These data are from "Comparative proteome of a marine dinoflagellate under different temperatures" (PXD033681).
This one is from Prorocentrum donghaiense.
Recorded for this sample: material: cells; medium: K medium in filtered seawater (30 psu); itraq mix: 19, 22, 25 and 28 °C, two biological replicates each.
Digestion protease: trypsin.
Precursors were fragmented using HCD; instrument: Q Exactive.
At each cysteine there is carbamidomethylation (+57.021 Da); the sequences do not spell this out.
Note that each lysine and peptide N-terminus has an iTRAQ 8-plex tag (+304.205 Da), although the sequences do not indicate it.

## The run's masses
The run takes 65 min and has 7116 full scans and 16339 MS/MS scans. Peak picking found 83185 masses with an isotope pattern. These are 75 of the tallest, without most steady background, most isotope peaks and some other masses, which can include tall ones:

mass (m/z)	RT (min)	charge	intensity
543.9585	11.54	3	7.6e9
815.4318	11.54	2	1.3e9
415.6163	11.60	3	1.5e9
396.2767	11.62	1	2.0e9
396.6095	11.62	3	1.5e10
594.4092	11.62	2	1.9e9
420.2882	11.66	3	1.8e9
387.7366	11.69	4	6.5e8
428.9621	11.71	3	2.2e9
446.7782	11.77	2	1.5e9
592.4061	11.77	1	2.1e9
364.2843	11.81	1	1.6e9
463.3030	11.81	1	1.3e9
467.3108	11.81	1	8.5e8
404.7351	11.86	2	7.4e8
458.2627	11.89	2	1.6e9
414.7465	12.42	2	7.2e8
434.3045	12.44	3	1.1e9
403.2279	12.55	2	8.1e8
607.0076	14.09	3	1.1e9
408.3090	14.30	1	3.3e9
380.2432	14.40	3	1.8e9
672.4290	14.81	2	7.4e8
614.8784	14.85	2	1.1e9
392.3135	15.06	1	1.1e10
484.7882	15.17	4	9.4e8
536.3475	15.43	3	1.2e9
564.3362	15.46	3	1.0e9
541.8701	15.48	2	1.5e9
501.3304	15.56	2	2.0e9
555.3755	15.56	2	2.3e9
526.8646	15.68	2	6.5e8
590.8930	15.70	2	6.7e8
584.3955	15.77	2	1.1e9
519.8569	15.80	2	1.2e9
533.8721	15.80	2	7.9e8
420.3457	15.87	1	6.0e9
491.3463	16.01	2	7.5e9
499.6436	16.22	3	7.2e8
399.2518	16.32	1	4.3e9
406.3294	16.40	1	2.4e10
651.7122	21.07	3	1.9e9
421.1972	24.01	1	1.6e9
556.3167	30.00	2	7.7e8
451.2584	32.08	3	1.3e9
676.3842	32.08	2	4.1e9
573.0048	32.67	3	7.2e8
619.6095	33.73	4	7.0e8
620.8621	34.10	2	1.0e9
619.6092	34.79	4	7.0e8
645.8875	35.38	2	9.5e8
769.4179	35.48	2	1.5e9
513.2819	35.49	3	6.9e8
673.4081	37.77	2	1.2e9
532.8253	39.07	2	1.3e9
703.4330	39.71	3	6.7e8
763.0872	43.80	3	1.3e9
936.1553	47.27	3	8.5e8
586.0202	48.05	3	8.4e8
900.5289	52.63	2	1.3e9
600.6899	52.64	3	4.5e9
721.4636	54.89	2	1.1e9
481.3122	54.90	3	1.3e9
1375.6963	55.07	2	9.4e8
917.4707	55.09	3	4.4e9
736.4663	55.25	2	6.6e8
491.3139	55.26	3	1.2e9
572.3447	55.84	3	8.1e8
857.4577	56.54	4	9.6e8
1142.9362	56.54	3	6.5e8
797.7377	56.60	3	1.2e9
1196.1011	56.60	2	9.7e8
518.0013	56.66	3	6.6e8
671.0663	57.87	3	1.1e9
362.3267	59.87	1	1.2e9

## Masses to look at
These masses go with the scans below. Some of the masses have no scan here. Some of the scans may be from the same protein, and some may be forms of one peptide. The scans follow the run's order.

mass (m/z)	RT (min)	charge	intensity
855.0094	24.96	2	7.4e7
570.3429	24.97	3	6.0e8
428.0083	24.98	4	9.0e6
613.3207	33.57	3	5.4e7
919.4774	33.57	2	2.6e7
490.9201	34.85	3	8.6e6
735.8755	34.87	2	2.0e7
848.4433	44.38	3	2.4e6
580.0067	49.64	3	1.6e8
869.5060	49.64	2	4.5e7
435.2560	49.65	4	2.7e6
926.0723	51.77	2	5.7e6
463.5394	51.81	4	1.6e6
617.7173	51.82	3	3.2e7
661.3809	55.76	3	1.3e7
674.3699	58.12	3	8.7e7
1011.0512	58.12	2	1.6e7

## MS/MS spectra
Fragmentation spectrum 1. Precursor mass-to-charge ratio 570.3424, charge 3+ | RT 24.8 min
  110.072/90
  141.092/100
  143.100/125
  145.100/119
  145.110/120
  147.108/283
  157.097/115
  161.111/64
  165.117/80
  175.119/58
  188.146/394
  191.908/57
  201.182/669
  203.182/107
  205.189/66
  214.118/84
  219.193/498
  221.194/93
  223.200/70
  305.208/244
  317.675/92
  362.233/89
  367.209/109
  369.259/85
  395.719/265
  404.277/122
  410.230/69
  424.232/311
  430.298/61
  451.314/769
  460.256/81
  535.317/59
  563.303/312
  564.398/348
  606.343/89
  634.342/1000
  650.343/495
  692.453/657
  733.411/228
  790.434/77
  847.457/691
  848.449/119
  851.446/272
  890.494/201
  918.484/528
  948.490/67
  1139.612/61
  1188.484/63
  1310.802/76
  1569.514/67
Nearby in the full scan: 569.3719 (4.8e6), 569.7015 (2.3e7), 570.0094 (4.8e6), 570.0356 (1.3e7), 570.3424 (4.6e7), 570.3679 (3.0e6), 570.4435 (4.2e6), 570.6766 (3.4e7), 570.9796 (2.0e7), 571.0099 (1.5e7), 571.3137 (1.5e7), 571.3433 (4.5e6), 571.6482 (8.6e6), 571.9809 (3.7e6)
Match: GGSGAVGGAVGALK
Confidence: very high, 99%
Other possibilities: n/a
From: GS catalytic domain-containing protein (PCOR1329_LOCUS51636, A0ABN9UTW4, Prorocentrum cordatum)
Assignments: [(634.342, "b_5"), (451.314, "y_1"), (847.457, "b_8"), (692.453, "y_4"), (918.484, "b_9"), (564.398, "y_2"), (563.303, "b_4"), (305.208, "tag ion"), (733.411, "b_6"), (890.494, "a_9"), (157.097, "internal VG"), (362.233, "b_1"), (606.343, "a_5"), (214.118, "internal VGG"), (790.434, "b_7")]

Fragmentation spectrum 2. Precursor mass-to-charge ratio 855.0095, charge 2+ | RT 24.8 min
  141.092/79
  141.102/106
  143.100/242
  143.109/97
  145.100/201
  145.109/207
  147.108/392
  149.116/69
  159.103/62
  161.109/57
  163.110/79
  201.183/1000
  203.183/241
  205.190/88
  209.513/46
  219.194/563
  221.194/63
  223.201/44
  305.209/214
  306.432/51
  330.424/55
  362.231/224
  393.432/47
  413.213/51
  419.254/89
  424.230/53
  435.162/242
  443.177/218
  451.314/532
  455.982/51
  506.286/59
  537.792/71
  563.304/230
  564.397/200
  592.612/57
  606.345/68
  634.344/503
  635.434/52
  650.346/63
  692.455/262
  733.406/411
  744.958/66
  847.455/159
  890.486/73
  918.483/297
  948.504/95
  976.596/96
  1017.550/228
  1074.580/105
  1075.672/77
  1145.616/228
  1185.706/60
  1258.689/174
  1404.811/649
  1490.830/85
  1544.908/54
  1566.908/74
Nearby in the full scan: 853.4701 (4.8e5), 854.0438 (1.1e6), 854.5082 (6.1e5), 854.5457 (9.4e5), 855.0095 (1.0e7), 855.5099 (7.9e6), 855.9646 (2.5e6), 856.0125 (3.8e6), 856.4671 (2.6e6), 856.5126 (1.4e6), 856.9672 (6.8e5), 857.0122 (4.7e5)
The same neutral mass as scan 1, in a different charge state and at about the same time. The peaks in common include that scan's b_4, b_5, b_6, b_8, b_9, y_1, y_2 and y_4.
Match: GGSGAVGGAVGALK
Confidence: very high, 99%
Other possibilities: n/a
From: GS catalytic domain-containing protein (PCOR1329_LOCUS51636, A0ABN9UTW4, Prorocentrum cordatum)
Assignments: [(451.314, "y_1"), (634.344, "b_5"), (733.406, "b_6"), (918.483, "b_9"), (692.455, "y_4"), (563.304, "b_4"), (1017.550, "b_10"), (1145.616, "b_12"), (362.231, "b_1"), (305.209, "tag ion"), (564.397, "y_2"), (1258.689, "b_13"), (847.455, "b_8"), (1074.580, "b_11"), (976.596, "y_8"), (419.254, "b_2"), (1075.672, "y_9"), (890.486, "a_9"), (606.345, "a_5"), (506.286, "b_3"), (635.434, "y_3")]

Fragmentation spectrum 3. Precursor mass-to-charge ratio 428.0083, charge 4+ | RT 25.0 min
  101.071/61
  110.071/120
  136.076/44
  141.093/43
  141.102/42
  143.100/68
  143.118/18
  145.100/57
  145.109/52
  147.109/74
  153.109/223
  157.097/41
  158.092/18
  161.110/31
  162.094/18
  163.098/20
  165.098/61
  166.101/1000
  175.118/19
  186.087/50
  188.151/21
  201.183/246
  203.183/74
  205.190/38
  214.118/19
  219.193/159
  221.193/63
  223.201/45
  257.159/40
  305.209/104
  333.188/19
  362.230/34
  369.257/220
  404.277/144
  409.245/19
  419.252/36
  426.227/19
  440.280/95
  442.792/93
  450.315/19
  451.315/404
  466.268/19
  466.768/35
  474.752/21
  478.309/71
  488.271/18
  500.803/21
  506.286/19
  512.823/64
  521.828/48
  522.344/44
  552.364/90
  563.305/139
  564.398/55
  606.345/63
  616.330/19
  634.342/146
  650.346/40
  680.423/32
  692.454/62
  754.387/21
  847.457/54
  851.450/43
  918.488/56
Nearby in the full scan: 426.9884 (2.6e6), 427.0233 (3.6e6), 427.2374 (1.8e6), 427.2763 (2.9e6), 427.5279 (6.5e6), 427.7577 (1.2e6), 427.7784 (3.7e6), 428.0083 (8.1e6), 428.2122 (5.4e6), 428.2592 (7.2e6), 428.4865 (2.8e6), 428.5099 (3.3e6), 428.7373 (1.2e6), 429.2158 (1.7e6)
Same neutral mass as scan 2, in a different charge state and at about the same time. The peaks in common include that scan's b_3, b_4, b_5, b_8, b_9, y_1, y_2 and y_4.
Match: GGSGAVGGAVGALK
Confidence: very high, 99%
Other possibilities: n/a
From: GS catalytic domain-containing protein (PCOR1329_LOCUS51636, A0ABN9UTW4, Prorocentrum cordatum)
Assignments: [(451.315, "y_1"), (634.342, "b_5"), (563.305, "b_4"), (305.209, "tag ion"), (606.345, "a_5"), (692.454, "y_4"), (918.488, "b_9"), (564.398, "y_2"), (847.457, "b_8"), (186.087, "internal GGA"), (419.252, "b_2"), (362.230, "b_1"), (214.118, "internal VGG"), (616.330, "b_5-H2O"), (506.286, "b_3"), (488.271, "b_3-H2O")]

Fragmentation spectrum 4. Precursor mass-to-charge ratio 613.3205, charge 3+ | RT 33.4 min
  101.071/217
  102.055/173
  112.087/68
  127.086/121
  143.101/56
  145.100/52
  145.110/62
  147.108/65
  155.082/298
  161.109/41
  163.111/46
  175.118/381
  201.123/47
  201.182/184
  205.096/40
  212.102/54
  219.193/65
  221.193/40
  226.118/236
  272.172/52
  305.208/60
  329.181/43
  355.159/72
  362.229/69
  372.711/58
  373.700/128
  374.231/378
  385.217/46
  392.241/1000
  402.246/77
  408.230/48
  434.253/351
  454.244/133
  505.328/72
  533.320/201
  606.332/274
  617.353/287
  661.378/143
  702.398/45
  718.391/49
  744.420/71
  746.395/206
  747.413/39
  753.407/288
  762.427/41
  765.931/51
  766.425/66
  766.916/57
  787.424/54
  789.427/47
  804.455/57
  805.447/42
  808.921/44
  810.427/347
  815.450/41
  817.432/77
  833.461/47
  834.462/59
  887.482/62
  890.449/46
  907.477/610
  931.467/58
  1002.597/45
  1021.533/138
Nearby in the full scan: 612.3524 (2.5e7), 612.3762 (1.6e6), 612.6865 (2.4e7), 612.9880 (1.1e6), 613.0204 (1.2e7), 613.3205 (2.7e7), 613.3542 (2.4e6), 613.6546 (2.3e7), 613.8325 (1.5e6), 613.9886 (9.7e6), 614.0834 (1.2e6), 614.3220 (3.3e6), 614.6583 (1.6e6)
Match: SPQEANPGFGFVQR
Confidence: very high, 99%
Other possibilities: n/a
From: Protein kinase domain-containing protein (PCOR1329_LOCUS57454, A0ABN9VHE1, Prorocentrum cordatum)
Assignments: [(392.241, "b_1"), (907.477, "y_8"), (175.118, "y_1"), (810.427, "y_7"), (155.082, "internal PG"), (753.407, "y_6"), (617.353, "b_3"), (606.332, "y_5"), (226.118, "internal PQ"), (101.071, "imm(Q)"), (746.395, "b_4"), (102.055, "imm(E)"), (1021.533, "y_9"), (454.244, "y_8^2"), (127.086, "internal PG-CO"), (817.432, "b_5"), (402.246, "y_3"), (355.159, "internal PQE"), (112.087, "imm(R-NH3)"), (931.467, "b_6"), (212.102, "internal NP"), (385.217, "y_3-NH3"), (890.449, "y_8-NH3"), (205.096, "internal GF")]

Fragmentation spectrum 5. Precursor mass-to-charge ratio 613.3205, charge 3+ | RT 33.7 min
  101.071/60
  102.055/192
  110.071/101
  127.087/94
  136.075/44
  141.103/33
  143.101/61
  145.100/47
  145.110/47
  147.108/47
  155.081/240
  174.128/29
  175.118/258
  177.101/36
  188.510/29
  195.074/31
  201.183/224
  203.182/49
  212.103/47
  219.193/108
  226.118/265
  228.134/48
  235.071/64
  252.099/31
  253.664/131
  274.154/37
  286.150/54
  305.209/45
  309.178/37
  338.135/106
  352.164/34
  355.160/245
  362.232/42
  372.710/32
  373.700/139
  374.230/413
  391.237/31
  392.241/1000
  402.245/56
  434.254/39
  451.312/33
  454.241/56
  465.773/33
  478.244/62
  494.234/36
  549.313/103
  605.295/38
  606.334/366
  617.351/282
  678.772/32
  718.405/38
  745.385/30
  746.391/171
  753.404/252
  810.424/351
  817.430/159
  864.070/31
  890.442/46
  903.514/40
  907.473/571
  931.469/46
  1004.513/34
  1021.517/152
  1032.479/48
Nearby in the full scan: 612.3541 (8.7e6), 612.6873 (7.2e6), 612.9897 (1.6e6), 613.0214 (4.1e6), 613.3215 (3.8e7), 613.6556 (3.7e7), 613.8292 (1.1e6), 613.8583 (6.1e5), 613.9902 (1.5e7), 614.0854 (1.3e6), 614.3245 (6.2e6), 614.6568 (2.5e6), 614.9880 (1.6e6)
Same precursor as scan 4 and at about the same time. Shared peaks include scan 4's y_1, y_3, y_5, y_6, y_7, y_8, y_8^2 and y_9.
Match: SPQEANPGFGFVQR
Confidence: very high, 99%
Other possibilities: n/a
From: Protein kinase domain-containing protein (PCOR1329_LOCUS57454, A0ABN9VHE1, Prorocentrum cordatum)
Assignments: [(392.241, "b_1"), (907.473, "y_8"), (606.334, "y_5"), (810.424, "y_7"), (617.351, "b_3"), (226.118, "internal PQ"), (175.118, "y_1"), (753.404, "y_6"), (355.160, "internal PQE"), (155.081, "internal PG"), (102.055, "imm(E)"), (746.391, "b_4"), (817.430, "b_5"), (1021.517, "y_9"), (549.313, "y_4"), (127.087, "internal PG-CO"), (101.071, "imm(Q)"), (454.241, "y_8^2"), (402.245, "y_3"), (286.150, "y_2-NH3"), (228.134, "internal VQ"), (212.103, "internal NP"), (890.442, "y_8-NH3"), (931.469, "b_6"), (305.209, "tag ion"), (718.405, "a_4"), (352.164, "internal FGF")]

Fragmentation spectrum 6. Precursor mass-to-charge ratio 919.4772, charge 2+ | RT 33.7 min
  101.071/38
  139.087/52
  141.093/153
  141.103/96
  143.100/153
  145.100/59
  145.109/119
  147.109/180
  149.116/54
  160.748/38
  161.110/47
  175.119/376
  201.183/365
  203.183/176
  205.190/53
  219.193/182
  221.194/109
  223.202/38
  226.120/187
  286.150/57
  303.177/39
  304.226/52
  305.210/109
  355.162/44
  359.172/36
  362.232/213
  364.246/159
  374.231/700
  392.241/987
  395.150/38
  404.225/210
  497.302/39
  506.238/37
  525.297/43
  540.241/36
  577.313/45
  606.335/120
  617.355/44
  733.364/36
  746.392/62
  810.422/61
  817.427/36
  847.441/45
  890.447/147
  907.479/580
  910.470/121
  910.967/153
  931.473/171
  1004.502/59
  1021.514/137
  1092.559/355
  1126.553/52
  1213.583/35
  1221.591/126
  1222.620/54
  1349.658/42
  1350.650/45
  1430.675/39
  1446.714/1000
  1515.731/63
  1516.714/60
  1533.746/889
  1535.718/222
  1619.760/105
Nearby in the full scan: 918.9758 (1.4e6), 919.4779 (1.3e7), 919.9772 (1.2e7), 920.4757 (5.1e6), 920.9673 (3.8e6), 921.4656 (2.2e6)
Same neutral mass as scan 4, in a different charge state and at about the same time. The peaks in common include scan 4's b_4, b_5, b_6, y_1, y_5, y_7, y_8 and y_9.
Match: SPQEANPGFGFVQR
Confidence: very high, 99%
Other possibilities: n/a
From: Protein kinase domain-containing protein (PCOR1329_LOCUS57454, A0ABN9VHE1, Prorocentrum cordatum)
Assignments: [(1446.714, "y_13"), (392.241, "b_1"), (907.479, "y_8"), (175.119, "y_1"), (1092.559, "y_10"), (226.120, "internal PQ"), (931.473, "b_6"), (364.246, "a_1"), (910.967, "precursor-NH3^2"), (890.447, "y_8-NH3"), (1021.514, "y_9"), (1221.591, "y_11"), (910.470, "precursor-H2O^2"), (606.335, "y_5"), (305.210, "tag ion"), (746.392, "b_4"), (810.422, "y_7"), (1004.502, "y_9-NH3"), (286.150, "y_2-NH3"), (1350.650, "y_12 isotope"), (355.162, "internal PQE"), (617.355, "b_3"), (1349.658, "y_12"), (303.177, "y_2"), (101.071, "imm(Q)"), (506.238, "internal PGFGF"), (540.241, "internal PQEAN"), (817.427, "b_5"), (359.172, "internal PGFG")]

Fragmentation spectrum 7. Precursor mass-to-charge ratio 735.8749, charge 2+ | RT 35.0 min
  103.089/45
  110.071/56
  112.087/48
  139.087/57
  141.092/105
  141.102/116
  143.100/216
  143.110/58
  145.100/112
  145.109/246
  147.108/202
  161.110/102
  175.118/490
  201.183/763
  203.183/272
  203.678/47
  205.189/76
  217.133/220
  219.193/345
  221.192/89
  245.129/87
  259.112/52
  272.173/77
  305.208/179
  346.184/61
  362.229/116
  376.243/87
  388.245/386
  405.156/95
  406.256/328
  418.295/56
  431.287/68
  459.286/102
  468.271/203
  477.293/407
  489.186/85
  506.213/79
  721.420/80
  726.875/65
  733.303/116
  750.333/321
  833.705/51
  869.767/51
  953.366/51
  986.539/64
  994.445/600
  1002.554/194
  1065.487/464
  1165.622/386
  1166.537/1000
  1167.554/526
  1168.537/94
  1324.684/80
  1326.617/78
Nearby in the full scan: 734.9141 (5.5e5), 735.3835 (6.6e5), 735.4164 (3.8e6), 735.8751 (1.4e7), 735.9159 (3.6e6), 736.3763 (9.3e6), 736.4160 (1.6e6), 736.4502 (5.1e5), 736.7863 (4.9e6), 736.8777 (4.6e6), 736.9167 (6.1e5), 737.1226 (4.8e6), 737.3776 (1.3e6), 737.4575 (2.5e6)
Match: TAPFPFCGNR
Confidence: high, 90%
Other possibilities: n/a
From: GS catalytic domain-containing protein (PCOR1329_LOCUS51636, A0ABN9UTW4, Prorocentrum cordatum)
Assignments: [(994.445, "y_8"), (175.118, "y_1"), (1065.487, "y_9"), (477.293, "b_2"), (406.256, "b_1"), (750.333, "y_6"), (733.303, "y_6-NH3"), (459.286, "b_2-H2O"), (405.156, "internal PFC"), (489.186, "y_4-NH3"), (721.420, "b_4"), (506.213, "y_4"), (726.875, "precursor-H2O^2"), (346.184, "y_3"), (112.087, "imm(R-NH3)")]

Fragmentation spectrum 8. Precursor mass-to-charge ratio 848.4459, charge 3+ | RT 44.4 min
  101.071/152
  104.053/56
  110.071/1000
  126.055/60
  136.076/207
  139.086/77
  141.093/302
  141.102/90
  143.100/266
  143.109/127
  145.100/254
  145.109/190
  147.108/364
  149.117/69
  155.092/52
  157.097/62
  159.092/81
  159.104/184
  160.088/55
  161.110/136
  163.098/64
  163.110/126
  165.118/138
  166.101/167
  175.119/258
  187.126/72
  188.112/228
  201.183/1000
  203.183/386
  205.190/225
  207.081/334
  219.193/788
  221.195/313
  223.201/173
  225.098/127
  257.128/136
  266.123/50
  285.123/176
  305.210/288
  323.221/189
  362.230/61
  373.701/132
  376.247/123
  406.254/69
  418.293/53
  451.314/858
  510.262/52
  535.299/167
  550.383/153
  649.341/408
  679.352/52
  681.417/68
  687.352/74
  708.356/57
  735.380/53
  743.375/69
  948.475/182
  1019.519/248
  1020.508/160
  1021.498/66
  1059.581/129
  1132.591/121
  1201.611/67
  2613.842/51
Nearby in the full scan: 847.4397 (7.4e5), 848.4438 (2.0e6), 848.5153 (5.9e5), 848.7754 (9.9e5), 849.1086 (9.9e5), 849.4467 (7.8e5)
Match: TENPMAALAH(+15.99)QSYQMVK
Confidence: moderate, 80%
Other possibilities: TENPMAALAHQSYQM(+15.99)VK - very low, 10%
From: Limiting CO2-inducible protein B/C beta carbonyic anhydrase domain-containing protein (PCOR1329_LOCUS62969, A0ABN9W0Q0, Prorocentrum cordatum)
Assignments, assuming the first: [(110.071, "imm(H)"), (451.314, "y_1"), (649.341, "b_3"), (305.210, "tag ion"), (1019.519, "b_7"), (136.076, "imm(Y)"), (948.475, "b_6"), (535.299, "b_2"), (550.383, "y_2"), (101.071, "imm(Q)"), (1059.581, "y_6"), (1132.591, "b_8"), (406.254, "b_1"), (681.417, "y_3"), (104.053, "imm(M)")]

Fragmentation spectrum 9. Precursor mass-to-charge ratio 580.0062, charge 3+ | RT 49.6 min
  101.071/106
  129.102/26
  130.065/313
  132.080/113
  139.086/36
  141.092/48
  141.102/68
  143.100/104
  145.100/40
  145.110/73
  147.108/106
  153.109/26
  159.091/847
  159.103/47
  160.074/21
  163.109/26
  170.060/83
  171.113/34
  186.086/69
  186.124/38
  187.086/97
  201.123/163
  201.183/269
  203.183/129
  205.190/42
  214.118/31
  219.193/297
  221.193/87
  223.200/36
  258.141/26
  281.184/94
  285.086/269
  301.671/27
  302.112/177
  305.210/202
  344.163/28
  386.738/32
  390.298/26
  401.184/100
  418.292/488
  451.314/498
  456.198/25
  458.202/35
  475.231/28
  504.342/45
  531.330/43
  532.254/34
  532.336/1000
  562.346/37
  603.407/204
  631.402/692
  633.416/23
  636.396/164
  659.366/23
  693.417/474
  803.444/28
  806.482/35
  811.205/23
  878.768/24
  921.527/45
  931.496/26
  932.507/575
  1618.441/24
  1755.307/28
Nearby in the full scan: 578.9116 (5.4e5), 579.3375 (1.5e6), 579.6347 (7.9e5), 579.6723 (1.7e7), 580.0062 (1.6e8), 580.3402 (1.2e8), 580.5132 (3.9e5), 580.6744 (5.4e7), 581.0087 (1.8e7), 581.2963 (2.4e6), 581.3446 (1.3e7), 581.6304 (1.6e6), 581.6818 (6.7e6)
Match: LNVWDIGGQK
Confidence: very high, 99%
Other possibilities: n/a
From: ADP-ribosylation factor-like protein 3 (PCOR1329_LOCUS24540, A0ABN9RXI1, Prorocentrum cordatum)
Assignments: [(532.336, "b_2"), (159.091, "imm(W)"), (631.402, "b_3"), (932.507, "b_5"), (451.314, "y_1"), (418.292, "b_1"), (693.417, "y_4"), (603.407, "a_3"), (305.210, "tag ion"), (302.112, "internal WD"), (636.396, "y_3"), (101.071, "imm(Q)"), (186.086, "internal GQ"), (504.342, "a_2"), (921.527, "y_6"), (186.124, "internal NV-CO"), (562.346, "y_2-NH3"), (171.113, "internal IG"), (214.118, "internal NV"), (390.298, "a_1")]

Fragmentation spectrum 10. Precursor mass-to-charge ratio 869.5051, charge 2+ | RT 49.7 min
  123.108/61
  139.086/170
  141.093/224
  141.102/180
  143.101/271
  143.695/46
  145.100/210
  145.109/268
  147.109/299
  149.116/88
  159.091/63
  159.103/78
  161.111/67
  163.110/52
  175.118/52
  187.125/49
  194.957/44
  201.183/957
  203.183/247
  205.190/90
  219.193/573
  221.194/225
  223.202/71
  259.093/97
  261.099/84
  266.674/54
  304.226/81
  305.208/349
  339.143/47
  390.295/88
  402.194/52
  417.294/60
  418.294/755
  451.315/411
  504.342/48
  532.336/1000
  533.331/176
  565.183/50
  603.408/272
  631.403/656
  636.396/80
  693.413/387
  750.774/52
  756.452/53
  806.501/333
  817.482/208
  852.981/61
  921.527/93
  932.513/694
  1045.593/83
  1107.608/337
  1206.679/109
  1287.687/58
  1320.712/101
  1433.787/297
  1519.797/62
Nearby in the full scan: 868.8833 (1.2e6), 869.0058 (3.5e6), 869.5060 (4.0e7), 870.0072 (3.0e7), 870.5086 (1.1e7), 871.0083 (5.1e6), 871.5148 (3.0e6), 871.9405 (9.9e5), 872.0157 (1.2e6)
The same neutral mass as scan 9, at another charge and at about the same time. Recurring here: scan 9's b_1, b_2, b_3, b_5, y_1, y_3, y_4 and y_6.
Match: LNVWDIGGQK
Confidence: very high, 99%
Other possibilities: n/a
From: ADP-ribosylation factor-like protein 3 (PCOR1329_LOCUS24540, A0ABN9RXI1, Prorocentrum cordatum)
Assignments: [(532.336, "b_2"), (418.294, "b_1"), (932.513, "b_5"), (631.403, "b_3"), (451.315, "y_1"), (693.413, "y_4"), (1107.608, "y_7"), (806.501, "y_5"), (603.408, "a_3"), (817.482, "b_4"), (1206.679, "y_8"), (1320.712, "y_9"), (921.527, "y_6"), (390.295, "a_1"), (1045.593, "b_6"), (636.396, "y_3"), (159.091, "imm(W)"), (1287.687, "b_9"), (504.342, "a_2")]

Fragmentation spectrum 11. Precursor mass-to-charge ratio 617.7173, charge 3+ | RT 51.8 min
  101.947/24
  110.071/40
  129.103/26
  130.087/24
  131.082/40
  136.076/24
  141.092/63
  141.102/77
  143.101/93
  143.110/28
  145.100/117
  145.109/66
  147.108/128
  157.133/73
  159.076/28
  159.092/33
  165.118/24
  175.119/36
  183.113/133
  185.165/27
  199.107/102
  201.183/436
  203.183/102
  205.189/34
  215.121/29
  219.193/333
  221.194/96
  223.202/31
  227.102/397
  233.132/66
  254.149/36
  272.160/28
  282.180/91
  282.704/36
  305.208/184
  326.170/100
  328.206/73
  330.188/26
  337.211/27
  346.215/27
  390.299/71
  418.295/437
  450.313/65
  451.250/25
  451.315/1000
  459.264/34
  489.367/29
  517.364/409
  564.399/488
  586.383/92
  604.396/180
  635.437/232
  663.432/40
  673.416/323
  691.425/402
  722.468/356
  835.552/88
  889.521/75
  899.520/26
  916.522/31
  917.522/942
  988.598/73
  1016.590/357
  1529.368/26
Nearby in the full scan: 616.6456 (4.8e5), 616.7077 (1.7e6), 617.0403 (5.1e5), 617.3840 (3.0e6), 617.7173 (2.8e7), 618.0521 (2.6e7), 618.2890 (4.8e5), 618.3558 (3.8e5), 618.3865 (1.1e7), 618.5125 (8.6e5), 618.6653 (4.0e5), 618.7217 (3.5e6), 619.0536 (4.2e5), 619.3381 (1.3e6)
Match: LVSSPEVLSAIK
Confidence: very high, 99%
Other possibilities: n/a
From: PCI domain-containing protein (PCOR1329_LOCUS40557, A0ABN9TNP5, Prorocentrum cordatum)
Assignments: [(451.315, "y_1"), (917.522, "b_6"), (564.399, "y_2"), (418.295, "b_1"), (517.364, "b_2"), (691.425, "b_4"), (227.102, "internal PE"), (1016.590, "b_7"), (722.468, "y_4"), (673.416, "b_4-H2O"), (635.437, "y_3"), (604.396, "b_3"), (199.107, "internal PE-CO"), (326.170, "internal PEV"), (586.383, "b_3-H2O"), (835.552, "y_5"), (889.521, "a_6"), (988.598, "a_7"), (390.299, "a_1"), (131.082, "internal SA-CO"), (663.432, "a_4"), (282.704, "y_2^2"), (254.149, "internal LSA-H2O"), (489.367, "a_2"), (159.076, "internal SA"), (272.160, "internal LSA")]

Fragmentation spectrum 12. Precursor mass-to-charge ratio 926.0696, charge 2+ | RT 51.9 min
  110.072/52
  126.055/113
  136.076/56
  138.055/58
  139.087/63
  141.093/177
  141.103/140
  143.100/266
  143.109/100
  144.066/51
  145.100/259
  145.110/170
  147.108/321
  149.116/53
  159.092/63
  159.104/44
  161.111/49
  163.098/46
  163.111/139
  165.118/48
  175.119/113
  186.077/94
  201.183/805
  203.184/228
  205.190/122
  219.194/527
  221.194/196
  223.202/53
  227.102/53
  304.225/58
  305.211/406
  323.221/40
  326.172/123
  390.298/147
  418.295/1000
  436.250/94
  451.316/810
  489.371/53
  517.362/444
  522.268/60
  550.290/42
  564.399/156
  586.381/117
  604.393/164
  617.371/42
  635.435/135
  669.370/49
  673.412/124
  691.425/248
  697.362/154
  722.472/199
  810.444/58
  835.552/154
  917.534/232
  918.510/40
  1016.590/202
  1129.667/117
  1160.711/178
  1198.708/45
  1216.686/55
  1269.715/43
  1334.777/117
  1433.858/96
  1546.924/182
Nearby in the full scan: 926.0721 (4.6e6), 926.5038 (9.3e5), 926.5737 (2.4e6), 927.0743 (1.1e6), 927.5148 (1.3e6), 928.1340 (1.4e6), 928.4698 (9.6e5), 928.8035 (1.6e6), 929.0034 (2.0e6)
Same neutral mass as scan 11, in a different charge state and at about the same time. Recurring here: scan 11's b_3, b_4, b_7, y_1, y_2, y_3, y_4 and y_5.
Match: LVSSPEVLSAIK
Confidence: very high, 99%
Other possibilities: n/a
From: PCI domain-containing protein (PCOR1329_LOCUS40557, A0ABN9TNP5, Prorocentrum cordatum)
Assignments: [(418.295, "b_1"), (451.316, "y_1"), (517.362, "b_2"), (305.211, "tag ion"), (691.425, "b_4"), (1016.590, "b_7"), (722.472, "y_4"), (1160.711, "y_8"), (604.393, "b_3"), (564.399, "y_2"), (835.552, "y_5"), (390.298, "a_1"), (635.435, "y_3"), (673.412, "b_4-H2O"), (326.172, "internal PEV"), (586.381, "b_3-H2O"), (1129.667, "b_8"), (1334.777, "y_10"), (1433.858, "y_11"), (227.102, "internal PE"), (489.371, "a_2"), (1269.715, "b_10-H2O")]

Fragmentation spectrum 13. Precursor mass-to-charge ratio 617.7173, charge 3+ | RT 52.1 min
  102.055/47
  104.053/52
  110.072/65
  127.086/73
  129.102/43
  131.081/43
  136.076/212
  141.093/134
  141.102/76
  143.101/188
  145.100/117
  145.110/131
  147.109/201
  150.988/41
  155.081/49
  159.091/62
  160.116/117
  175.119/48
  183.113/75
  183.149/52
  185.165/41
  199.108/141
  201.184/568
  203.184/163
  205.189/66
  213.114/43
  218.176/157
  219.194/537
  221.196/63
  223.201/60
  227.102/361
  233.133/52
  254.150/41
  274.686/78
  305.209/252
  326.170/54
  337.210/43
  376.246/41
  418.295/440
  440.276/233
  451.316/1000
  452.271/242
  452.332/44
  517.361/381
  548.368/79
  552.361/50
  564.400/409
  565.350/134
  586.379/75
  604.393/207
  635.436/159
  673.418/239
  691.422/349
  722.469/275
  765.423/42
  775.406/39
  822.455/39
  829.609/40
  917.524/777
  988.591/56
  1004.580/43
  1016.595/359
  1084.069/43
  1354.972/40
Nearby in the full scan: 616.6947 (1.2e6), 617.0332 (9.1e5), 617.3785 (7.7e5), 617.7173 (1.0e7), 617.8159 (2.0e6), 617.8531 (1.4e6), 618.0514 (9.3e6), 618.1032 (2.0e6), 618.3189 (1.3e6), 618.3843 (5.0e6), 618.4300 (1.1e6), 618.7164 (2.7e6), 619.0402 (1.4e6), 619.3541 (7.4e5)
Same precursor as scan 11 and at about the same time. Shared peaks include that scan's b_3, b_4, b_6, b_7, y_1, y_2, y_3 and y_4.
Match: LVSSPEVLSAIK
Confidence: very high, 99%
Other possibilities: n/a
From: PCI domain-containing protein (PCOR1329_LOCUS40557, A0ABN9TNP5, Prorocentrum cordatum)
Assignments: [(451.316, "y_1"), (917.524, "b_6"), (418.295, "b_1"), (564.400, "y_2"), (517.361, "b_2"), (227.102, "internal PE"), (1016.595, "b_7"), (691.422, "b_4"), (722.469, "y_4"), (305.209, "tag ion"), (673.418, "b_4-H2O"), (604.393, "b_3"), (635.436, "y_3"), (199.108, "internal PE-CO"), (586.379, "b_3-H2O"), (988.591, "a_7"), (326.170, "internal PEV"), (102.055, "imm(E)")]

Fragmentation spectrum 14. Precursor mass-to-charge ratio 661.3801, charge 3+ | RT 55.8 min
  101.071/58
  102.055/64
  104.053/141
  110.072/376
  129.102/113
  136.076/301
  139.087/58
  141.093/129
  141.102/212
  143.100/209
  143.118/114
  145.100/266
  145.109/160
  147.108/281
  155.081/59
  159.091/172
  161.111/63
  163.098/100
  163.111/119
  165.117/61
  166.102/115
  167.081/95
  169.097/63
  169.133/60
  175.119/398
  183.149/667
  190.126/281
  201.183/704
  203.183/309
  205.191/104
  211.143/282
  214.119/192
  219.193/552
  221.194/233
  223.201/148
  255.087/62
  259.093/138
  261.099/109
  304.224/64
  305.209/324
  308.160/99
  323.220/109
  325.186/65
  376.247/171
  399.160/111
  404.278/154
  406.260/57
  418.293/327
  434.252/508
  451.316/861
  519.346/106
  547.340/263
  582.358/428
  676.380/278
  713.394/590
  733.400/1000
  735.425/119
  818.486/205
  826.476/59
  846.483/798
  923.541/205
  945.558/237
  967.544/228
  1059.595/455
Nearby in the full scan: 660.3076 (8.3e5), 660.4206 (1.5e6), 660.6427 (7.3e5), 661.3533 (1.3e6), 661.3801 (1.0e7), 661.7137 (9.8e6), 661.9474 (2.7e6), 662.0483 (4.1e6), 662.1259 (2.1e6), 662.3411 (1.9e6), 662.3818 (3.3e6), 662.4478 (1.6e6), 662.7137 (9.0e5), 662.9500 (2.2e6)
Match: ELEGIVNPIMMK
Confidence: very high, 99%
Other possibilities: n/a
From: Heat shock protein 70 (PCOR1329_LOCUS26384, A0ABN9S5Q2, Prorocentrum cordatum)
Assignments: [(733.400, "b_4"), (451.316, "y_1"), (846.483, "b_5"), (713.394, "y_3"), (434.252, "b_1"), (1059.595, "b_7"), (582.358, "y_2"), (305.209, "tag ion"), (676.380, "b_3"), (547.340, "b_2"), (945.558, "b_6"), (923.541, "y_5"), (818.486, "a_5"), (104.053, "imm(M)"), (519.346, "a_2"), (325.186, "internal NPI"), (102.055, "imm(E)"), (826.476, "y_4"), (406.260, "a_1")]

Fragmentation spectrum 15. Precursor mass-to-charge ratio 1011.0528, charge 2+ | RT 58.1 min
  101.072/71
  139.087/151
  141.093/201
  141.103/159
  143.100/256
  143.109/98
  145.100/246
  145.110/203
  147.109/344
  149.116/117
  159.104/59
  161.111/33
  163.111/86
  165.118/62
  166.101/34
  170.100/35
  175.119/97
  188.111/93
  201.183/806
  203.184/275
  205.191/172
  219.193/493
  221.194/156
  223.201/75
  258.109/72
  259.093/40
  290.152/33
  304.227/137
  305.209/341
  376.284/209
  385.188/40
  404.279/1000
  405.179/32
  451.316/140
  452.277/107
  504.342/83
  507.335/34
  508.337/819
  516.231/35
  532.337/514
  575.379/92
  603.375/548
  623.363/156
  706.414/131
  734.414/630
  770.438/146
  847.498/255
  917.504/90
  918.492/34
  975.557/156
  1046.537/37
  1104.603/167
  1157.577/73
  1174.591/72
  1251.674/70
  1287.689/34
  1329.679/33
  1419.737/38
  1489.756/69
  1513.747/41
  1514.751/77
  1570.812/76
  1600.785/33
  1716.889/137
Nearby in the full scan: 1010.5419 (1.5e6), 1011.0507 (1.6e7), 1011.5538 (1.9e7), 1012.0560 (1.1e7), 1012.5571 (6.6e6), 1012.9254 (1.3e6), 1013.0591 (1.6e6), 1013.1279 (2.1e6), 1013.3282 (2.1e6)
Match: VQAMIQEFFN(+0.98)GK
Confidence: very high, 99%
Other possibilities: n/a
From: Heat shock protein 70 (PCOR1329_LOCUS26384, A0ABN9S5Q2, Prorocentrum cordatum)
Assignments: [(404.279, "b_1"), (508.337, "y_2"), (734.414, "b_4"), (603.375, "b_3"), (532.337, "b_2"), (305.209, "tag ion"), (847.498, "b_5"), (376.284, "a_1"), (1104.603, "b_7"), (623.363, "y_3"), (975.557, "b_6"), (770.438, "y_4"), (451.316, "y_1"), (575.379, "a_3"), (917.504, "y_5"), (504.342, "a_2"), (1157.577, "y_7-NH3"), (1174.591, "y_7"), (258.109, "internal QE"), (101.072, "imm(Q)"), (1251.674, "b_8"), (1489.756, "y_10"), (1513.747, "b_10"), (1046.537, "y_6"), (1287.689, "y_8"), (1600.785, "y_11-NH3")]

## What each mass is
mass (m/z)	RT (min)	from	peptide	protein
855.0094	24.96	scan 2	GGSGAVGGAVGALK	GS catalytic domain-containing protein (A0ABN9UTW4)
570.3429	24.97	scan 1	GGSGAVGGAVGALK	GS catalytic domain-containing protein (A0ABN9UTW4)
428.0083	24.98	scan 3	GGSGAVGGAVGALK	GS catalytic domain-containing protein (A0ABN9UTW4)
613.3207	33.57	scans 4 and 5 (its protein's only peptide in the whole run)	SPQEANPGFGFVQR	Protein kinase domain-containing protein (A0ABN9VHE1) (rests on one peptide)
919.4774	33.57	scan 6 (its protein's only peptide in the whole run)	SPQEANPGFGFVQR	Protein kinase domain-containing protein (A0ABN9VHE1) (rests on one peptide)
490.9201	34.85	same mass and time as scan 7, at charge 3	TAPFPFCGNR	GS catalytic domain-containing protein (A0ABN9UTW4)
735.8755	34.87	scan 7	TAPFPFCGNR	GS catalytic domain-containing protein (A0ABN9UTW4)
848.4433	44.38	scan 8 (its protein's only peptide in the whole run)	TENPMAALAH(+15.99)QSYQMVK (site uncertain)	Limiting CO2-inducible protein B/C beta carbonyic anhydrase domain-containing protein (A0ABN9W0Q0) (rests on one peptide)
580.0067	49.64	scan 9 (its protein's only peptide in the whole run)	LNVWDIGGQK	ADP-ribosylation factor-like protein 3 (A0ABN9RXI1) (rests on one peptide)
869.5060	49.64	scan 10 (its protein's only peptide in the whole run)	LNVWDIGGQK	ADP-ribosylation factor-like protein 3 (A0ABN9RXI1) (rests on one peptide)
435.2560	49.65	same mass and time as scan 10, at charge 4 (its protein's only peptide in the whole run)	LNVWDIGGQK	ADP-ribosylation factor-like protein 3 (A0ABN9RXI1) (rests on one peptide)
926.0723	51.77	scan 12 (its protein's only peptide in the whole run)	LVSSPEVLSAIK	PCI domain-containing protein (A0ABN9TNP5) (rests on one peptide)
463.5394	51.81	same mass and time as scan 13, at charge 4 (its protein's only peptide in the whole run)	LVSSPEVLSAIK	PCI domain-containing protein (A0ABN9TNP5) (rests on one peptide)
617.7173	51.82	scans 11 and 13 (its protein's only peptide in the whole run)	LVSSPEVLSAIK	PCI domain-containing protein (A0ABN9TNP5) (rests on one peptide)
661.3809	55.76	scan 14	ELEGIVNPIMMK	Heat shock protein 70 (A0ABN9S5Q2)
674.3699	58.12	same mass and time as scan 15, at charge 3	VQAMIQEFFN(+0.98)GK	Heat shock protein 70 (A0ABN9S5Q2)
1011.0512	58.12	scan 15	VQAMIQEFFN(+0.98)GK	Heat shock protein 70 (A0ABN9S5Q2)

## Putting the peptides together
- Scans 1, 2, 3 and 7: 2 peptides of GS catalytic domain-containing protein (PCOR1329_LOCUS51636, A0ABN9UTW4, Prorocentrum cordatum). These scans cover residues 231-244 and 610-619 of its 850 residues.
- Scans 14 and 15: 2 peptides of Heat shock protein 70 (PCOR1329_LOCUS26384, A0ABN9S5Q2, Prorocentrum cordatum). These scans cover residues 383-394 and 635-646 of its 681 residues.